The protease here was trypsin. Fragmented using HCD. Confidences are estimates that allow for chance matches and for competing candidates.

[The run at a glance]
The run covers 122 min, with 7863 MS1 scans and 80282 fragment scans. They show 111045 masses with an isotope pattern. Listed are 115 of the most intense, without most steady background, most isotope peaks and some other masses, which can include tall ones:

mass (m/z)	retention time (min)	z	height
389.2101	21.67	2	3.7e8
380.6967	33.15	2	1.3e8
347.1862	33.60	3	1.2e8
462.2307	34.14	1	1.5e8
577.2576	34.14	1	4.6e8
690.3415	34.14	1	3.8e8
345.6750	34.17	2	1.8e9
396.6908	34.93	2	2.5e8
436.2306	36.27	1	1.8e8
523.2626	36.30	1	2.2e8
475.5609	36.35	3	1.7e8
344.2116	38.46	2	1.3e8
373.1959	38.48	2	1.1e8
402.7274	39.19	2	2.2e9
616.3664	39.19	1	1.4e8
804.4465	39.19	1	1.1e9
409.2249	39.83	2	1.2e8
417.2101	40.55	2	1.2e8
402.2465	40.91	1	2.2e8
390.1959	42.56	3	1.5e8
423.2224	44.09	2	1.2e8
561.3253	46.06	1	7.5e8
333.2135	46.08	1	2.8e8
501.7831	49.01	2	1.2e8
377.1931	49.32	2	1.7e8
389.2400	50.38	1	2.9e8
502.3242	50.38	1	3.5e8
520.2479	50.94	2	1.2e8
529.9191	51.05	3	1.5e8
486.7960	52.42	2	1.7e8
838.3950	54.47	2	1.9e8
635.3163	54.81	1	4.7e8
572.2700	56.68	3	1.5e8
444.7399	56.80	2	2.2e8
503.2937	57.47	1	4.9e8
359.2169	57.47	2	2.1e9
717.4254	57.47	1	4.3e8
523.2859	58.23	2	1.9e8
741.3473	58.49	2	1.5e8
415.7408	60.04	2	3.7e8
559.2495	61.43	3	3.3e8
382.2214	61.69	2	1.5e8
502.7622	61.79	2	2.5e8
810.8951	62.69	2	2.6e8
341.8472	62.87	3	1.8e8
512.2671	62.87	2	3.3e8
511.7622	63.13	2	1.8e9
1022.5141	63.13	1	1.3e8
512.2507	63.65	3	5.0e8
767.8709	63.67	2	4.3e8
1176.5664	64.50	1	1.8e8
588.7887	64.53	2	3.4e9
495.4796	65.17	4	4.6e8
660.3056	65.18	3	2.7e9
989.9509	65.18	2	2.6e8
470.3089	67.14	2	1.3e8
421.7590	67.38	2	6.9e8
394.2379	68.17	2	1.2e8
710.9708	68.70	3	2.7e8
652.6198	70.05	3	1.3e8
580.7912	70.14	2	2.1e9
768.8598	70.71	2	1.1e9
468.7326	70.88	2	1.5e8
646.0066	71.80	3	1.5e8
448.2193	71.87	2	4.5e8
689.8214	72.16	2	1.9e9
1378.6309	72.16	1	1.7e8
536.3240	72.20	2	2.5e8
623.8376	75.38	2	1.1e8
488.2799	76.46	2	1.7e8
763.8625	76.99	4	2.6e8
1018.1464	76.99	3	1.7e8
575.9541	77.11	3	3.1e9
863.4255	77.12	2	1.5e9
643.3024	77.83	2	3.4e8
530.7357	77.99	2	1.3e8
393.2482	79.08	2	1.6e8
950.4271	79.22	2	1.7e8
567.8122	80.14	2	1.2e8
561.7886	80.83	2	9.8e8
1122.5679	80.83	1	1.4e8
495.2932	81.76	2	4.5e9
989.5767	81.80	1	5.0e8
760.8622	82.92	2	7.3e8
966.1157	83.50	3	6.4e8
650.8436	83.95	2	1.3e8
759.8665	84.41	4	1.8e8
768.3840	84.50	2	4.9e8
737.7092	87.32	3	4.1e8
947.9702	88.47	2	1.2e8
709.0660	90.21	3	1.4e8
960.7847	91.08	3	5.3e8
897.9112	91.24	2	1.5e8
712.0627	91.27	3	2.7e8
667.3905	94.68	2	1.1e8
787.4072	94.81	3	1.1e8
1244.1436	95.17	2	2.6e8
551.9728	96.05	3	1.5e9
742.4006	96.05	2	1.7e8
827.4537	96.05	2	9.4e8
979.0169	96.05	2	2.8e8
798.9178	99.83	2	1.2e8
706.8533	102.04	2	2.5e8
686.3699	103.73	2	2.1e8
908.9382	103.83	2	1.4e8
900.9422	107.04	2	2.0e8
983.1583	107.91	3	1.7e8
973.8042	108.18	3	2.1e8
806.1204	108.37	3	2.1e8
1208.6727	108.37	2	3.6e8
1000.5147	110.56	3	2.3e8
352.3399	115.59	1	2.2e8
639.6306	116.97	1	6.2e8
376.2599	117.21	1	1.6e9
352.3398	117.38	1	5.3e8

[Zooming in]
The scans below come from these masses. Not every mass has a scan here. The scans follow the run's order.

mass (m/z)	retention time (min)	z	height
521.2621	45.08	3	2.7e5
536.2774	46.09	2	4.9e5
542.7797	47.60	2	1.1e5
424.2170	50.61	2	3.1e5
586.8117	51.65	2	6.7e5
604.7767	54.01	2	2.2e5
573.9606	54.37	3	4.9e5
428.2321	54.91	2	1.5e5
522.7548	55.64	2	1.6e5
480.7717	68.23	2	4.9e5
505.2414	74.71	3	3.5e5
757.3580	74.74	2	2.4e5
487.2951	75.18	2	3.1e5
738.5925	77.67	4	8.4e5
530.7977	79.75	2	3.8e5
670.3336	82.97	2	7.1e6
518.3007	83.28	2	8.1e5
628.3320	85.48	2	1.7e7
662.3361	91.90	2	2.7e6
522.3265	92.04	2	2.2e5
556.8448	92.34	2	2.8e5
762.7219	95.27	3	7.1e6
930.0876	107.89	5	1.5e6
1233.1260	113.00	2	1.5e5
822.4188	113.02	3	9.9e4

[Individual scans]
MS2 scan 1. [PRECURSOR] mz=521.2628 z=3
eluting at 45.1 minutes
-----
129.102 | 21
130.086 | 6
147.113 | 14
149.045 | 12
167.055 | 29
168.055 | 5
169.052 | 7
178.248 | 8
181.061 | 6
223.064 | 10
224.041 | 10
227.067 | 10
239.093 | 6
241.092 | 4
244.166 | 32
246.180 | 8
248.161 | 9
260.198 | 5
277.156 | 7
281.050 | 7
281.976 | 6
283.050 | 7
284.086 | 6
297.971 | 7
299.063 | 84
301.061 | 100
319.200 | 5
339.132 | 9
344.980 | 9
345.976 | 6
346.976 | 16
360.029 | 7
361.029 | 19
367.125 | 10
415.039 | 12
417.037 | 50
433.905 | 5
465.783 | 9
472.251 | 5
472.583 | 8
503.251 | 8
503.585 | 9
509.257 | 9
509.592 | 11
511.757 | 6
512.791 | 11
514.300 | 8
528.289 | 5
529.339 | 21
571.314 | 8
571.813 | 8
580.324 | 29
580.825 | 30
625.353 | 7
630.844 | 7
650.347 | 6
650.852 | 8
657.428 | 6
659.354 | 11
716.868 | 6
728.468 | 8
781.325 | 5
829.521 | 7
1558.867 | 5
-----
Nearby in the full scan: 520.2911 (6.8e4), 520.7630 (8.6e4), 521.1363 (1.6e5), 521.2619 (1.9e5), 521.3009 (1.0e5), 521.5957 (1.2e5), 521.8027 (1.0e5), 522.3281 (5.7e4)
Candidate: EN(deam)GTDNTTAKPLATK (confidence 90%)
Marked peaks: 580.825 y11²⁺ iso1; 580.324 y11²⁺; 529.339 y5; 129.102 y1-H2O; 147.113 y1; 659.354 y13²⁺; 227.067 b2-H2O; 248.161 y2; 465.783 y9²⁺; 514.300 y10-NH3²⁺; 571.813 y11-NH3²⁺; 571.314 y11-H2O²⁺; 728.468 y7; 650.852 y13-NH3²⁺; 829.521 y8; 630.844 y12²⁺; 716.868 y14²⁺; 650.347 y13-H2O²⁺; 130.086 y1-NH3; 657.428 y6; 284.086 b3-H2O; 319.200 y3

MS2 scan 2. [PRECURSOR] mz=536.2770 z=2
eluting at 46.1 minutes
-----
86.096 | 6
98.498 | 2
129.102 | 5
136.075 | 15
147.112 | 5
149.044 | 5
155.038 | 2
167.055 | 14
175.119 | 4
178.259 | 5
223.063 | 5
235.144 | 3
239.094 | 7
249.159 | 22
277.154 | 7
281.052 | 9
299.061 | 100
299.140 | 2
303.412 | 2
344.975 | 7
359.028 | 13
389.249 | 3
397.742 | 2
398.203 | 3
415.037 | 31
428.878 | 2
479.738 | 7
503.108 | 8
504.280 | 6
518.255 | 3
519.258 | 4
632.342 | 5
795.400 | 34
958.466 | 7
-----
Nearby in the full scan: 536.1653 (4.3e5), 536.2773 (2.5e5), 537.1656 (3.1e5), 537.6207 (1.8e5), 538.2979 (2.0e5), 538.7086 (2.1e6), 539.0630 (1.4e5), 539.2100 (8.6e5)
Candidate: LYYQDNKK (confidence 99%)
Marked peaks: 795.400 y6; 249.159 a2; 136.075 Y immonium; 479.738 y7²⁺; 958.466 y7; 277.154 b2; 86.096 L/I immonium; 504.280 y4; 632.342 y5; 147.112 y1; 129.102 y1-H2O; 398.203 y6²⁺; 389.249 y3

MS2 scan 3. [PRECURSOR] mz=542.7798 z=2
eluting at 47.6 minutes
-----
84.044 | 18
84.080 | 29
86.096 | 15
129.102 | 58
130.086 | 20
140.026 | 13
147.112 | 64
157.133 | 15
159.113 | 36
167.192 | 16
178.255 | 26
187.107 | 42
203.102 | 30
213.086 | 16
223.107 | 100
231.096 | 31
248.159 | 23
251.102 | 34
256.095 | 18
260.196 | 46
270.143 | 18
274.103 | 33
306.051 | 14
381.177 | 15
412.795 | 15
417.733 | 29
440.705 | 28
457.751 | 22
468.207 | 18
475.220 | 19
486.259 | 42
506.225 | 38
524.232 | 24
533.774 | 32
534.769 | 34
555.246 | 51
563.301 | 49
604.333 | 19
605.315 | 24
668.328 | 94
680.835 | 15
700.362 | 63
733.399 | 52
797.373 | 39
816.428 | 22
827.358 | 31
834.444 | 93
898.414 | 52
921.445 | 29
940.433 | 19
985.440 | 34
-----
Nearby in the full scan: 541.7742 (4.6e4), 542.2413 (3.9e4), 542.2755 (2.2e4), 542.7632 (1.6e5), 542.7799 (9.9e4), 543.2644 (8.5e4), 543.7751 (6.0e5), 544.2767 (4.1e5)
Candidate: SYTKDELTK (confidence 99%)
Marked peaks: 223.107 a2; 834.444 y7; 147.112 y1; 129.102 y1-H2O; 733.399 y6; 251.102 b2; 533.774 precursor-H2O²⁺; 84.080 K-NH3 immonium; 417.733 y7²⁺; 605.315 y5; 248.159 y2; 816.428 y7-H2O; 130.086 y1-NH3; 84.044 E-H2O immonium; 86.096 L/I immonium
Likely also present: DGTIHSSELK/2 at m/z 543.78, with 260.196 y2; 274.103 b3; 563.301 y5; 700.362 y6; 940.433 b9

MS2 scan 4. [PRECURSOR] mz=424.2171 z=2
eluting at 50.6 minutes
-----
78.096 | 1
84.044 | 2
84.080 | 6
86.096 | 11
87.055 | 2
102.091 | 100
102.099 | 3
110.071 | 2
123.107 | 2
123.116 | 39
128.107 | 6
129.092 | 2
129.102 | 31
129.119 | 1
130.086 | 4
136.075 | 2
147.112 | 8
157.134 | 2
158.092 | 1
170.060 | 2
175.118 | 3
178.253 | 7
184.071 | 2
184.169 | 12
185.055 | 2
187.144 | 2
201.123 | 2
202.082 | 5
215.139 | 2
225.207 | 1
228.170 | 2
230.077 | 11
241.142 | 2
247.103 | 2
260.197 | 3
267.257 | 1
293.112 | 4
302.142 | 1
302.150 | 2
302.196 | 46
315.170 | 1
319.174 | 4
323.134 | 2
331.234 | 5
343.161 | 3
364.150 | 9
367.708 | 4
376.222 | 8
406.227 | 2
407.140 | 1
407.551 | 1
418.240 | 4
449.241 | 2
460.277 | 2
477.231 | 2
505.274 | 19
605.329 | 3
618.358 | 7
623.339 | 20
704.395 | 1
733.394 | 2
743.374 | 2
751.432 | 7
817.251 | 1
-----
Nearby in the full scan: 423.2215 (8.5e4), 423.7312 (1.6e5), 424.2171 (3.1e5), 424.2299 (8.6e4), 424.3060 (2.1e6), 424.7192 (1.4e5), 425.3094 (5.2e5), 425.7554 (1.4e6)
Candidate: NDLSVSGR (confidence 99%)
Marked peaks: 505.274 y5; 86.096 L/I immonium; 230.077 b2; 618.358 y6; 202.082 a2; 418.240 y4; 319.174 y3; 343.161 b3; 175.118 y1; 87.055 a1; 733.394 y7; 158.092 y1-NH3; 302.142 y3-NH3; 315.170 a3

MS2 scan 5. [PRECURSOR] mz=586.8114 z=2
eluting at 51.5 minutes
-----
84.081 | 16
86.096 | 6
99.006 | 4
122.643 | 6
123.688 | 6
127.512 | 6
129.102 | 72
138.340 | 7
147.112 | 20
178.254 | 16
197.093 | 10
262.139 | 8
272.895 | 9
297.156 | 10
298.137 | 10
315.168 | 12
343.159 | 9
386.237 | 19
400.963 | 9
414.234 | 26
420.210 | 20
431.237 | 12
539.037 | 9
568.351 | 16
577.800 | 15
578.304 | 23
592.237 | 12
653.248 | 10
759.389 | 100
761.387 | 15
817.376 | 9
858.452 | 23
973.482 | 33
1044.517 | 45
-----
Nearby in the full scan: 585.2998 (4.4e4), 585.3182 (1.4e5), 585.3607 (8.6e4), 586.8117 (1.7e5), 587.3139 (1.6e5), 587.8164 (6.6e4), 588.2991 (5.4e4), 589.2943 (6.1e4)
Candidate: KADVPLESADK (confidence 99%)
Marked peaks: 759.389 y7; 129.102 y1-H2O; 1044.517 y10; 973.482 y9; 414.234 b4; 858.452 y8; 578.304 precursor-NH3²⁺; 147.112 y1; 420.210 y4; 386.237 a4; 84.081 K-NH3 immonium; 577.800 precursor-H2O²⁺; 315.168 b3; 298.137 b3-NH3; 297.156 b3-H2O; 262.139 y2; 86.096 L/I immonium

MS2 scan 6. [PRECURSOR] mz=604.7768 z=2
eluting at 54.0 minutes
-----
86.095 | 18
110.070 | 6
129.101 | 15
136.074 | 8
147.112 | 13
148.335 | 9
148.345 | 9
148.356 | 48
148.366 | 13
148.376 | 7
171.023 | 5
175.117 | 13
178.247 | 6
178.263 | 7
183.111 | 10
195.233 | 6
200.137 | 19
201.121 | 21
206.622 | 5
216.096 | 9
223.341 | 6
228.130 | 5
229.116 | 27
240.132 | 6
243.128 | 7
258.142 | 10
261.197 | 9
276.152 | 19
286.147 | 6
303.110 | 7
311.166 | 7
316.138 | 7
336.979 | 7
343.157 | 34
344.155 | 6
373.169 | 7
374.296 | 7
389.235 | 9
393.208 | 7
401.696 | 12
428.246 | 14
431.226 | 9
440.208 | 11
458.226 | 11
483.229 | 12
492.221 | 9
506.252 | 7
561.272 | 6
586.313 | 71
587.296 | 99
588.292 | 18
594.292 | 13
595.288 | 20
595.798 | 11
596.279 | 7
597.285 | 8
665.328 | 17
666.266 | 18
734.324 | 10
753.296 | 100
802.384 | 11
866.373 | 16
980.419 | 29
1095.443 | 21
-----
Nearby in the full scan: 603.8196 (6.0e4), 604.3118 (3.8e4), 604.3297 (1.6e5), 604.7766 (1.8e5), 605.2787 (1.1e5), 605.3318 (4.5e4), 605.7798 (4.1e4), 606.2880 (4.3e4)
Candidate: LDNISC[+71.0371]TDEK (confidence 90%)
Marked peaks: 753.296 y6; 343.157 b3; 980.419 y8; 229.116 b2; 1095.443 y9; 201.121 a2; 276.152 y2; 86.095 L/I immonium; 666.266 y5; 866.373 y7; 129.101 y1-H2O; 147.112 y1; 258.142 y2-H2O; 492.221 y4; 373.169 y3-H2O

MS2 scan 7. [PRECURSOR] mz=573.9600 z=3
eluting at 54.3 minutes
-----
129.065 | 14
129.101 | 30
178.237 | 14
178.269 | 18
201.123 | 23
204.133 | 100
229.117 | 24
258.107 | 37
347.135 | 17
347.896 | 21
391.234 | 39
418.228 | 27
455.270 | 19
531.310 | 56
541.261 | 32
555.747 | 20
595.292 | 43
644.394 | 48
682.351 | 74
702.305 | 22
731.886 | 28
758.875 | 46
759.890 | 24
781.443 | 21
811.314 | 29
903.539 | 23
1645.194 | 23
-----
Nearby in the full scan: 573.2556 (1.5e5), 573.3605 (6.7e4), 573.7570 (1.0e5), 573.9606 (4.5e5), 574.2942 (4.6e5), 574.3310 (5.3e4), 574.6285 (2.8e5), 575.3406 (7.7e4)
Candidate: AGEVSHDDKHIIVDGK (confidence 99%)
Marked peaks: 204.133 y2; 682.351 y12²⁺; 531.310 y5; 644.394 y6; 758.875 b14²⁺; 391.234 y7²⁺; 258.107 b3; 129.101 y1-H2O; 811.314 b8; 731.886 y13²⁺; 418.228 y4; 229.117 int. EV; 201.123 int. EV-CO; 781.443 y7; 129.065 b2

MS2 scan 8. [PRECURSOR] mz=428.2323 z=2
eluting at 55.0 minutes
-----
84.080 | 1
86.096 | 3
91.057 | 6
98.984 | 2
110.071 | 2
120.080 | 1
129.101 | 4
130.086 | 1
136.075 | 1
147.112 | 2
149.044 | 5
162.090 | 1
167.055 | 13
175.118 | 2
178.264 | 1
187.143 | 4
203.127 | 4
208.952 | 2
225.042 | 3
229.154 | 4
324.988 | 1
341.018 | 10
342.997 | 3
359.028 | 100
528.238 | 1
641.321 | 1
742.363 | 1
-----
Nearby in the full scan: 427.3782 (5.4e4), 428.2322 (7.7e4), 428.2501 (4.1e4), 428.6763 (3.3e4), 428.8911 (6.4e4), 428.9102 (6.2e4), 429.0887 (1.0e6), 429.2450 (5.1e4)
Candidate: no peptide assigned

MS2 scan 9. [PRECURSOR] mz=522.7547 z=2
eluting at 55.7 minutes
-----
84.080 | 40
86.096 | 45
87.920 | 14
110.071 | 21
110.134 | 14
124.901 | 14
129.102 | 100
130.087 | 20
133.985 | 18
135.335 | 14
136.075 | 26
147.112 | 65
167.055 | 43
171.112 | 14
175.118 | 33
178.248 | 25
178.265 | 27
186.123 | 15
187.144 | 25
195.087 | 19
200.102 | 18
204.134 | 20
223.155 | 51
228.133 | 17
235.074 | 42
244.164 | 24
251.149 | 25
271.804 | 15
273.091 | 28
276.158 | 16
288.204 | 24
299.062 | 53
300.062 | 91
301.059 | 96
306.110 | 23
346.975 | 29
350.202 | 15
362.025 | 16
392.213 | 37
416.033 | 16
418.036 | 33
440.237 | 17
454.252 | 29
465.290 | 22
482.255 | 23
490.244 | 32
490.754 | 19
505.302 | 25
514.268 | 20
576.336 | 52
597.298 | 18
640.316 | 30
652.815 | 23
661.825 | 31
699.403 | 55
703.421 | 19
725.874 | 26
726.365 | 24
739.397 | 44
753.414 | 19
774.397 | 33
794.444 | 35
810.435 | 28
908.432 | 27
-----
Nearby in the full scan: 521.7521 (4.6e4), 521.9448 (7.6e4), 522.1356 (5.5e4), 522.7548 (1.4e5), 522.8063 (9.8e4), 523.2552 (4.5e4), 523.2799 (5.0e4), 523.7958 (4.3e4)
Candidate: M(ox)SAYAISASK (confidence 99%)
Marked peaks: 129.102 y1-H2O; 147.112 y1; 576.336 y6; 86.096 L/I immonium; 739.397 y7; 235.074 b2; 84.080 K-NH3 immonium; 392.213 y4; 810.435 y8; 136.075 Y immonium; 505.302 y5; 306.110 b3; 130.087 y1-NH3; 490.754 precursor-CH4SO²⁺

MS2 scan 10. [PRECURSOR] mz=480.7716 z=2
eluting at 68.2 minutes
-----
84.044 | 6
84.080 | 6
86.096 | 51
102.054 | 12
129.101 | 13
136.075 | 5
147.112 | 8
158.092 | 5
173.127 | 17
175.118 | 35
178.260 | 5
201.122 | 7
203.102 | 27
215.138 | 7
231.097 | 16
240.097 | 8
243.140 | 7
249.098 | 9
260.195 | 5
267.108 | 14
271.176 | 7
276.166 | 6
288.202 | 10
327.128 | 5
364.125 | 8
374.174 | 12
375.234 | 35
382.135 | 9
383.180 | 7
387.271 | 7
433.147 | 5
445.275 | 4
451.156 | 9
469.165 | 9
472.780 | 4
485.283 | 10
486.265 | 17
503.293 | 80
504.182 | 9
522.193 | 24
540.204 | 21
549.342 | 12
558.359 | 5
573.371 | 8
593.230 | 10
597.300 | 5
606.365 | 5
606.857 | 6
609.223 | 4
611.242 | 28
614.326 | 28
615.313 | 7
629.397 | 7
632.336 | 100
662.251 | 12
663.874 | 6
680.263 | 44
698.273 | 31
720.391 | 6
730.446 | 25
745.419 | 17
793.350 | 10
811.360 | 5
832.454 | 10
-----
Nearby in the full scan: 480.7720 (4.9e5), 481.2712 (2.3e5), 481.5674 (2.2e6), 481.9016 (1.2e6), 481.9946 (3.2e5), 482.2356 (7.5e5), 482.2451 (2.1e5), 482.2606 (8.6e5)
Candidate: TETALNALK (confidence 99%)
Marked peaks: 86.096 L/I immonium; 203.102 a2; 730.446 y7; 231.097 b2; 129.101 y1-H2O; 102.054 E immonium; 147.112 y1; 629.397 y6; 84.044 E-H2O immonium; 84.080 K-NH3 immonium; 558.359 y5; 260.195 y2; 445.275 y4
Likely also present: EHDSAASLEQSLR/3 at m/z 481.57, with 175.118 y1; 267.108 b2; 288.202 y2; 375.234 y3; 382.135 b3; 469.165 b4; 503.293 y4; 540.204 b5; 611.242 b6; 632.336 y5; 698.273 b7; 745.419 y6; 832.454 y7

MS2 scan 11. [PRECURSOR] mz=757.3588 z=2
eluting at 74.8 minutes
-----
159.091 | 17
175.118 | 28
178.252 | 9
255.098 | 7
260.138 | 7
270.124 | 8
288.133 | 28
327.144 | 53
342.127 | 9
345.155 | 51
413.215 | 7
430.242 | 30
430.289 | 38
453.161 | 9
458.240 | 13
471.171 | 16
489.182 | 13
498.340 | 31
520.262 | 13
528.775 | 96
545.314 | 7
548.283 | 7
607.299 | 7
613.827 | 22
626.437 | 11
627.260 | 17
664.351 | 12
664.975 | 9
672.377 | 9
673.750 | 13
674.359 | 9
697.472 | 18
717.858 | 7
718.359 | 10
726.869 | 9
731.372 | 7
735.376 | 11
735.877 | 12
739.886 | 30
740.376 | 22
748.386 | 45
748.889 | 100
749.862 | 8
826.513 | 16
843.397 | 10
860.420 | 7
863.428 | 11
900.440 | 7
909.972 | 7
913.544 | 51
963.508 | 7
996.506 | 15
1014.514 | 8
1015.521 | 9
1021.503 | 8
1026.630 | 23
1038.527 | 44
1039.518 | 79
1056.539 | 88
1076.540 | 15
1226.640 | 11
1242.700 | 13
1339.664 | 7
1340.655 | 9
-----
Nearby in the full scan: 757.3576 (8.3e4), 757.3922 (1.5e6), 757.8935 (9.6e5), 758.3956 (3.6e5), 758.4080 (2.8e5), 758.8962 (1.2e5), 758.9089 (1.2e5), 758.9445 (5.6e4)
Candidate: DNAHNVTVDLEMR (confidence 90%)
Marked peaks: 175.118 y1; 1076.540 y9; 863.428 y7; 548.283 y4; 607.299 y10²⁺

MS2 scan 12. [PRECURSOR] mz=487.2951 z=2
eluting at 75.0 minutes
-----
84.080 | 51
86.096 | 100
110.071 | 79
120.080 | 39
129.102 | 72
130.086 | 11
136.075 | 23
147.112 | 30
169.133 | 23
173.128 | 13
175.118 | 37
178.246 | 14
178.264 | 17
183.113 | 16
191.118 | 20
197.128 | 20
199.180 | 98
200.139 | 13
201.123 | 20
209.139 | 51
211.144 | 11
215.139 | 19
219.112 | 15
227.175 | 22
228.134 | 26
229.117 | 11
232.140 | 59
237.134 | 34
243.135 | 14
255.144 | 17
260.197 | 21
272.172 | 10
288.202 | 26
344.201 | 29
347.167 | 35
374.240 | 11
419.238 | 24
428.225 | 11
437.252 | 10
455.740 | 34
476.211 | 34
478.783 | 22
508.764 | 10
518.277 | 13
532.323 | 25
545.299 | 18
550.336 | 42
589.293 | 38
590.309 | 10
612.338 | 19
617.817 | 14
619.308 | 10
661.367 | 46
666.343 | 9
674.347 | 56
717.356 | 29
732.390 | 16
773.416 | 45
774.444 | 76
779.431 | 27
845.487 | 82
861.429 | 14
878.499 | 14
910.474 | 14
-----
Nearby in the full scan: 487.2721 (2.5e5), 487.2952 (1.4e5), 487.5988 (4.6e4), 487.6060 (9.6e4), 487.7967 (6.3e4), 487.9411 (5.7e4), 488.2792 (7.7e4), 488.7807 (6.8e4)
Candidate: KAIELFPR (confidence 99%)
Marked peaks: 86.096 L/I immonium; 845.487 y7; 774.444 y6; 84.080 K-NH3 immonium; 661.367 y5; 120.080 F immonium; 175.118 y1; 532.323 y4; 419.238 y3; 478.783 precursor-NH3²⁺; 255.144 y2-NH3; 183.113 b2-NH3; 200.139 b2; 272.172 y2
Likely also present: HVSILHVEQELR/3 at m/z 487.27, with 237.134 b2; 288.202 y2; 437.252 b4; 550.336 b5; 674.347 y5; 773.416 y6; 910.474 y7

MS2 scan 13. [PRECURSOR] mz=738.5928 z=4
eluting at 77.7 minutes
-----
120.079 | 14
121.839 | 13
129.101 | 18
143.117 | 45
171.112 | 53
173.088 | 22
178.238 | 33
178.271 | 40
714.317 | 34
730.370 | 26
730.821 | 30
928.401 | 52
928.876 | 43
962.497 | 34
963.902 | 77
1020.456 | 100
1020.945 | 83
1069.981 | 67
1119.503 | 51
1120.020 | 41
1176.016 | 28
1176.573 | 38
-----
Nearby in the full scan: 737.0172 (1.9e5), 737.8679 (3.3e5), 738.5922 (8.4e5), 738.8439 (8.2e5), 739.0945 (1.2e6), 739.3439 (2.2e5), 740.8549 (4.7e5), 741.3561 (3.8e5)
Candidate: VAEDGELVVLAEEDNKSSEDKDTDESK (confidence 60%)
Marked peaks: 1020.456 y18²⁺; 963.902 y17²⁺; 1069.981 y19²⁺; 171.112 b2; 928.401 y16²⁺; 1119.503 y20²⁺; 143.117 a2; 714.317 b7; 129.101 y1-H2O

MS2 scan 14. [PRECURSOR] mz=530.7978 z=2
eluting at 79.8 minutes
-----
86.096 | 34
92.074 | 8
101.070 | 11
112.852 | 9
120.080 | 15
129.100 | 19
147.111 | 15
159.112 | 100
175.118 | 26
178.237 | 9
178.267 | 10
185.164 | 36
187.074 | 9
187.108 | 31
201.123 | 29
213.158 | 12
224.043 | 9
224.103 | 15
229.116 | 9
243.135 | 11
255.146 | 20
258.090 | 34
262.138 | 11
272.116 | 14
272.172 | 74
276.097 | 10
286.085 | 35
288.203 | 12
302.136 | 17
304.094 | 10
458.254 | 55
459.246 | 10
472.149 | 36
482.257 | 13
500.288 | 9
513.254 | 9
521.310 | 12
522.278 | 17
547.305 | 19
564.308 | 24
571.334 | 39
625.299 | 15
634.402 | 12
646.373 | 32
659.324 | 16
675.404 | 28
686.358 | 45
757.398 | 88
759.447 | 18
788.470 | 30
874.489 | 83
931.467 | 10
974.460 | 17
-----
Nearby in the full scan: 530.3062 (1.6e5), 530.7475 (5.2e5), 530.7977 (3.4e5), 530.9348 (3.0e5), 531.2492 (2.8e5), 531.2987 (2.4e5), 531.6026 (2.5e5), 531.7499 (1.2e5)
Candidate: SVDIVTAIDK (confidence 99%)
Marked peaks: 159.112 a2; 874.489 y8; 686.358 b7; 86.096 L/I immonium; 646.373 y6; 187.108 b2; 129.100 y1-H2O; 547.305 y5; 759.447 y7; 522.278 precursor-NH3²⁺; 302.136 b3; 147.111 y1; 262.138 y2

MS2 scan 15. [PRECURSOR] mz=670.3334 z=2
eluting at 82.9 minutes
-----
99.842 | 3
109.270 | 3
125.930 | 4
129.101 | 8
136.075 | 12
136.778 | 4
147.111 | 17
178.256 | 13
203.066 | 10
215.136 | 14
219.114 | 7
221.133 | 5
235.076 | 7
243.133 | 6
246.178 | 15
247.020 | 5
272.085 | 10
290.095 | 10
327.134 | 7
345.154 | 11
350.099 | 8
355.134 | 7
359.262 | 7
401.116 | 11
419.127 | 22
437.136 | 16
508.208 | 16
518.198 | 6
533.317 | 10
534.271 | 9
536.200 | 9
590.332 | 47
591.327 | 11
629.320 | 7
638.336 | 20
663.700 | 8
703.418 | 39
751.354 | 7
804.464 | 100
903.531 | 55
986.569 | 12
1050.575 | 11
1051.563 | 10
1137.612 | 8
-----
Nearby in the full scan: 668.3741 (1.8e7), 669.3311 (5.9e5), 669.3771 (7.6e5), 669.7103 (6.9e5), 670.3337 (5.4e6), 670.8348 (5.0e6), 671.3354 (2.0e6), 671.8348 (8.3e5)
Candidate: SN[+0.9840]SM[+15.9949]VTLGC[+71.0371]LVK (confidence 90%)
Marked peaks: 804.464 y7; 903.531 y8; 590.332 y5; 703.418 y6; 419.127 b4-H2O; 638.336 precursor-CH4SO²⁺; 147.111 y1; 437.136 b4; 508.208 a5; 246.178 y2; 986.569 y9-CH4SO; 1050.575 y9; 272.085 b3-H2O; 203.066 b2; 533.317 y4; 290.095 b3; 536.200 b5; 1137.612 y10; 129.101 y1-H2O; 350.099 int. N[+0.9840]SM[+15.9949]; 359.262 y3; 235.076 int. SM[+15.9949]; 518.198 b5-H2O

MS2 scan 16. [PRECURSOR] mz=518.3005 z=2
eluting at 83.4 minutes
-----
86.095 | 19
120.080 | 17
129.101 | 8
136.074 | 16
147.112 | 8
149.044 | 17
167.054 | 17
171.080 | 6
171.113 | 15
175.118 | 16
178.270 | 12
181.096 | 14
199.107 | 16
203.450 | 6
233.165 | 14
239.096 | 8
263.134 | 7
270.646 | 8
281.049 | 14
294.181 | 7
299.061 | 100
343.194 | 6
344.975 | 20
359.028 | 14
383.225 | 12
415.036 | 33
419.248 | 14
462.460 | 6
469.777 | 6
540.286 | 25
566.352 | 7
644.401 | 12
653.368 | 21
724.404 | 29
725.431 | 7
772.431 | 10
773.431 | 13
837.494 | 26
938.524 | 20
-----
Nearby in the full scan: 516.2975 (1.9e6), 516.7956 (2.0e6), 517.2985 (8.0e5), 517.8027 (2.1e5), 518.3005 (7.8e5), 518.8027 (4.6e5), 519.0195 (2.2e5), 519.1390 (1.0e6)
Candidate: PTLAIHLDR (confidence 99%)
Marked peaks: 724.404 y6; 837.494 y7; 540.286 y4; 653.368 y5; 938.524 y8; 86.095 L/I immonium; 199.107 b2; 175.118 y1; 171.113 a2; 419.248 y7²⁺; 181.096 b2-H2O; 383.225 b4; 270.646 y4²⁺; 294.181 b3-H2O; 469.777 y8²⁺

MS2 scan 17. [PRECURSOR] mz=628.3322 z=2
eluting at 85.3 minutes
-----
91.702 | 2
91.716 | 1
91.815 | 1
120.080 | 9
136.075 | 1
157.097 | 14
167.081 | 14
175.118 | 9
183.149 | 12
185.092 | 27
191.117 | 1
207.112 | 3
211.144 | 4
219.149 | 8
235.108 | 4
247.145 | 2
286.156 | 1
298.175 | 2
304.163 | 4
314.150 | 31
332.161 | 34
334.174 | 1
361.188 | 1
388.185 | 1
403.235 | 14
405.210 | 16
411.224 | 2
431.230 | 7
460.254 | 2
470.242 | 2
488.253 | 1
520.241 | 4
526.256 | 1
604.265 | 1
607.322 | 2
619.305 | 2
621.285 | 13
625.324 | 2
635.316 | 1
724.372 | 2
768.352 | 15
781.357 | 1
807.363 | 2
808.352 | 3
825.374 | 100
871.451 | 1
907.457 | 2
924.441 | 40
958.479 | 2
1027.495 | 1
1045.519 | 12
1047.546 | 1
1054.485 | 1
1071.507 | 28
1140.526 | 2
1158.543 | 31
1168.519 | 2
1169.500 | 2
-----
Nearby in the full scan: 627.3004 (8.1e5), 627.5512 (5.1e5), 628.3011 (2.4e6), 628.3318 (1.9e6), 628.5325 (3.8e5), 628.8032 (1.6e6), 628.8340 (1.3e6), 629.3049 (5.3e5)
Candidate: PISSFVVDTYK (confidence 80%)
Marked peaks: 183.149 a2; 1045.519 y9; 120.080 F immonium; 211.144 b2; 304.163 y5-H2O²⁺; 625.324 y5; 411.224 y3; 298.175 b3; 958.479 y8; 1027.495 y9-H2O; 871.451 y7; 526.256 y4; 136.075 Y immonium

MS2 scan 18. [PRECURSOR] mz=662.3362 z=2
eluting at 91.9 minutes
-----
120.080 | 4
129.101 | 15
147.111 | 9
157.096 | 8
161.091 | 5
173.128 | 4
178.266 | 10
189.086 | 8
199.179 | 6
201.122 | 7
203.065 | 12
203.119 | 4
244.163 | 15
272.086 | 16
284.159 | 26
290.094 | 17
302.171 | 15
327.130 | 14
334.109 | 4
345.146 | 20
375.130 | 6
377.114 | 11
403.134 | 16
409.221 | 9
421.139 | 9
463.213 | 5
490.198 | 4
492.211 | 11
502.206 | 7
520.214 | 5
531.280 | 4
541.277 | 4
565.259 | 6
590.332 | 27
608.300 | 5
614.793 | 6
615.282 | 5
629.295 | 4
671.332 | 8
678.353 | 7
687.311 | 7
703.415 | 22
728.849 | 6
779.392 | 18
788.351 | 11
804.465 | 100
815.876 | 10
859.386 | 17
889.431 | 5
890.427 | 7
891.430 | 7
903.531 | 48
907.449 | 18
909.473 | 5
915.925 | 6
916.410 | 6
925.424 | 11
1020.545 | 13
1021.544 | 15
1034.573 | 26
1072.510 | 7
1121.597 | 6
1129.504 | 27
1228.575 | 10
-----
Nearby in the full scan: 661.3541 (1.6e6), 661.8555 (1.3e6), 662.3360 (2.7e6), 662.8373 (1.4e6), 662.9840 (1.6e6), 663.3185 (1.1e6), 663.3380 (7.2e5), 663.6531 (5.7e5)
Against scan 15, the neutral mass is about 15.99 Da lighter. Shared peaks include that scan's b2, b3, y1, y5, y6, y7 and y8. Shifted by that mass: scan 15's b4 to 421.139, b5 to 520.214, y9 to 1034.573, y10 to 1121.597.
Candidate: SN[+0.9840]SMVTLGC[+71.0371]LVK (confidence 90%)
Marked peaks: 804.465 y7; 903.531 y8; 590.332 y5; 1034.573 y9; 703.415 y6; 290.094 b3; 272.086 b3-H2O; 403.134 b4-H2O; 129.101 y1-H2O; 203.065 b2; 492.211 a5; 147.111 y1; 421.139 b4; 502.206 b5-H2O; 201.122 int. VT; 1121.597 y10; 520.214 b5; 173.128 int. VT-CO

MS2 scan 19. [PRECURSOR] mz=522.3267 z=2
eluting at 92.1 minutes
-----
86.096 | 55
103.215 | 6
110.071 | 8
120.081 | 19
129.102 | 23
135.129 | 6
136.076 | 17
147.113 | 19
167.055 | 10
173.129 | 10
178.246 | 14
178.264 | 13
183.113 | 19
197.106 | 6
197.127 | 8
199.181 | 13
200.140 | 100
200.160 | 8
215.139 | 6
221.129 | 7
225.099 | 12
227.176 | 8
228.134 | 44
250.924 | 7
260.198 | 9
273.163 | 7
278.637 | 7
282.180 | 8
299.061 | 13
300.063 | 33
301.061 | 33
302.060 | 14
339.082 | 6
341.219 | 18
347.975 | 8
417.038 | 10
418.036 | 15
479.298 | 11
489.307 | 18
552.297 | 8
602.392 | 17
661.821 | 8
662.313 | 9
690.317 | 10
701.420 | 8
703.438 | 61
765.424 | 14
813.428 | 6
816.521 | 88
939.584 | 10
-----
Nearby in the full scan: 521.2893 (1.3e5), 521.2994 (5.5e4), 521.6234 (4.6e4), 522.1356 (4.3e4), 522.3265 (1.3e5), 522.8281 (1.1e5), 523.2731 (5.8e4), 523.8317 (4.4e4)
Candidate: NLLTLTQIK (confidence 99%)
Marked peaks: 200.140 a2; 816.521 y7; 703.438 y6; 86.096 L/I immonium; 228.134 b2; 129.102 y1-H2O; 147.113 y1; 489.307 y4; 341.219 b3; 602.392 y5; 199.181 int. LL-CO; 260.198 y2; 227.176 int. LL; 197.127 int. LT-H2O; 215.139 int. LT

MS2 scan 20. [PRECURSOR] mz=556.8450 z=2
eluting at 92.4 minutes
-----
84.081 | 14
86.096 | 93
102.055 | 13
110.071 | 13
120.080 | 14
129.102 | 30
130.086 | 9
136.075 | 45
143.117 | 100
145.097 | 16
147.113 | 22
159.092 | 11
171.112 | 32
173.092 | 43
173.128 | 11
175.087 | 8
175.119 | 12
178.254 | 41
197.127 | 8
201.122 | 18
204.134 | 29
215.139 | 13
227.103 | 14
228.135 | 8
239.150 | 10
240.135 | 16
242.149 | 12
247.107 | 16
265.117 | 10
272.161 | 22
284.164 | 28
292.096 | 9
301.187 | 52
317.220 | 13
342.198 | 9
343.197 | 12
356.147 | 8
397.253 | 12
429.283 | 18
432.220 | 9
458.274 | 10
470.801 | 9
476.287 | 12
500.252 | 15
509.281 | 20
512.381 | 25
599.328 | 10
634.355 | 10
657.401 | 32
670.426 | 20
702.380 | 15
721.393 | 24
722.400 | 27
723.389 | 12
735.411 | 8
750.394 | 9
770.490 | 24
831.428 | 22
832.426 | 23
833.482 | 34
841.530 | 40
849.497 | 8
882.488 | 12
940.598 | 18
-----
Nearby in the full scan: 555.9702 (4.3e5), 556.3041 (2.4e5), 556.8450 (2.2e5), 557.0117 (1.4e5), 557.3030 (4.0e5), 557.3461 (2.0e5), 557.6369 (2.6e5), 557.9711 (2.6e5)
Candidate: TAVALFLLHK (confidence 99%)
Marked peaks: 86.096 L/I immonium; 173.092 b2; 841.530 y7; 657.401 y5; 129.102 y1-H2O; 770.490 y6; 147.113 y1; 272.161 b3; 940.598 y8; 145.097 a2; 84.081 K-NH3 immonium; 120.080 F immonium; 110.071 H immonium; 397.253 y3; 242.149 int. AVA; 343.197 b4; 470.801 y8²⁺; 130.086 y1-NH3

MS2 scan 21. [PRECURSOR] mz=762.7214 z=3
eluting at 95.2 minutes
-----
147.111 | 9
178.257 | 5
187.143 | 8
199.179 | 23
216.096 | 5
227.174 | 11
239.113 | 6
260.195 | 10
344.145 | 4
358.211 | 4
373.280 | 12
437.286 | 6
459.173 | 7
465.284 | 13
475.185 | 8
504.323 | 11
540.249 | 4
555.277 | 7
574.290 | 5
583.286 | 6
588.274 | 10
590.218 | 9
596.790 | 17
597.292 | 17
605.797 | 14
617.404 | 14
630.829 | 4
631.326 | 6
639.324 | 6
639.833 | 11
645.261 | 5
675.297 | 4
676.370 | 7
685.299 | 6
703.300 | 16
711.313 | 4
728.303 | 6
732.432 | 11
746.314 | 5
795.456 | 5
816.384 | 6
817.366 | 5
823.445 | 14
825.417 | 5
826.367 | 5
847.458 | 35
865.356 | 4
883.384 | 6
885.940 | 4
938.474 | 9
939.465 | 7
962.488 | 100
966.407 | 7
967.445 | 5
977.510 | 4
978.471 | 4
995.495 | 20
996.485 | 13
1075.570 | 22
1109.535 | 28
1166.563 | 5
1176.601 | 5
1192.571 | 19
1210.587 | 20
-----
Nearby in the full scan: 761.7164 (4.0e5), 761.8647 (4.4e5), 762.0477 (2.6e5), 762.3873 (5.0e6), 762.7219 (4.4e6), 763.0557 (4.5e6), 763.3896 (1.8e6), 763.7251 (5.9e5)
Candidate: unidentified

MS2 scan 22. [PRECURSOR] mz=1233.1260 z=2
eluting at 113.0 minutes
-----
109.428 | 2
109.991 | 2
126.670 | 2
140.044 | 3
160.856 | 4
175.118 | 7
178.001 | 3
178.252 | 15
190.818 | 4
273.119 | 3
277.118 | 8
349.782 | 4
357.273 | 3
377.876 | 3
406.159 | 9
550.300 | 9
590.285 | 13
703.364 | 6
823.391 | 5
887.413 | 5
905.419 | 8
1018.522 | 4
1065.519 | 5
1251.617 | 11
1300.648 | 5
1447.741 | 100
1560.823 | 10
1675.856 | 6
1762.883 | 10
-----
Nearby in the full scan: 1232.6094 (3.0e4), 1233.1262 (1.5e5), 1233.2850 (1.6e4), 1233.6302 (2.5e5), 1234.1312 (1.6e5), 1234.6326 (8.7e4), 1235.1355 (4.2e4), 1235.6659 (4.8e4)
Candidate: AIFEELSDIPVSVELASDFLDR (confidence 90%)
Marked peaks: 1447.741 y13; 590.285 b5; 1251.617 y11; 1560.823 y14; 1762.883 y16; 550.300 y4; 406.159 int. FEE; 905.419 b8; 277.118 int. FE; 175.118 y1; 1675.856 y15; 703.364 b6; 1065.519 y9; 823.391 y7; 887.413 b8-H2O; 1018.522 b9; 273.119 y2-NH3

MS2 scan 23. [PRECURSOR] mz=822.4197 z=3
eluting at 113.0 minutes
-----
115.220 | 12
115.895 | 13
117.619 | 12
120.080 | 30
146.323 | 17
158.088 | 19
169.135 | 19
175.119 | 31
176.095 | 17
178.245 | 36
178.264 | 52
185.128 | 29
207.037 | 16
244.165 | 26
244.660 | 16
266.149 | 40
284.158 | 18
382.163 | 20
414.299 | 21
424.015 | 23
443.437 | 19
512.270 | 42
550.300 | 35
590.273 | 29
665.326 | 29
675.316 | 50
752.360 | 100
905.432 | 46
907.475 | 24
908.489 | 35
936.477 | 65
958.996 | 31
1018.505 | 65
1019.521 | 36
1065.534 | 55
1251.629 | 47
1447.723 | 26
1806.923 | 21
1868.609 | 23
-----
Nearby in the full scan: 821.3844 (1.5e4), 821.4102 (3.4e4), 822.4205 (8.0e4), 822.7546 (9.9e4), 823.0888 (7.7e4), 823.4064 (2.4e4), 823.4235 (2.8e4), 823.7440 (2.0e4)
The same neutral mass as scan 22, in a different charge state and at about the same time. The peaks in common include that scan's b5, b8, b9, y1, y4, y9, y11 and y13.
Candidate: AIFEELSDIPVSVELASDFLDR (confidence 99%)
Marked peaks: 752.360 y6; 1018.505 b9; 936.477 y8; 1065.534 y9; 1251.629 y11; 905.432 b8; 512.270 int. PVSVE; 550.300 y4; 175.119 y1; 120.080 F immonium; 590.273 b5; 665.326 y5; 185.128 b2; 1447.723 y13

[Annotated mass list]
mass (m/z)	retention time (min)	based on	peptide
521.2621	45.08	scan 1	EN(deam)GTDNTTAKPLATK
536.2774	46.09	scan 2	LYYQDNKK
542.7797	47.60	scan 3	SYTKDELTK
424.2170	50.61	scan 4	NDLSVSGR
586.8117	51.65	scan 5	KADVPLESADK
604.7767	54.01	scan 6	LDNISC[+71.0371]TDEK
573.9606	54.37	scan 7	AGEVSHDDKHIIVDGK
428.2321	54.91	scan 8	unknown
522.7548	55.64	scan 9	M(ox)SAYAISASK
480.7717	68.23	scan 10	TETALNALK
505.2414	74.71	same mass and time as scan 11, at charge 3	DNAHNVTVDLEMR
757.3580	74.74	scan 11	DNAHNVTVDLEMR
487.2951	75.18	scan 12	KAIELFPR
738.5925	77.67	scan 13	VAEDGELVVLAEEDNKSSEDKDTDESK (uncertain)
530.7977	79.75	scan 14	SVDIVTAIDK
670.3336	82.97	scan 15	SN[+0.9840]SM[+15.9949]VTLGC[+71.0371]LVK
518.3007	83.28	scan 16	PTLAIHLDR
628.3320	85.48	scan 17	PISSFVVDTYK (uncertain)
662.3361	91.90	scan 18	SN[+0.9840]SMVTLGC[+71.0371]LVK
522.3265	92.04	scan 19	NLLTLTQIK
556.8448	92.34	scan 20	TAVALFLLHK
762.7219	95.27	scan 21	unknown
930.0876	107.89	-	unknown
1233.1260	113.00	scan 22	AIFEELSDIPVSVELASDFLDR
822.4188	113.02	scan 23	AIFEELSDIPVSVELASDFLDR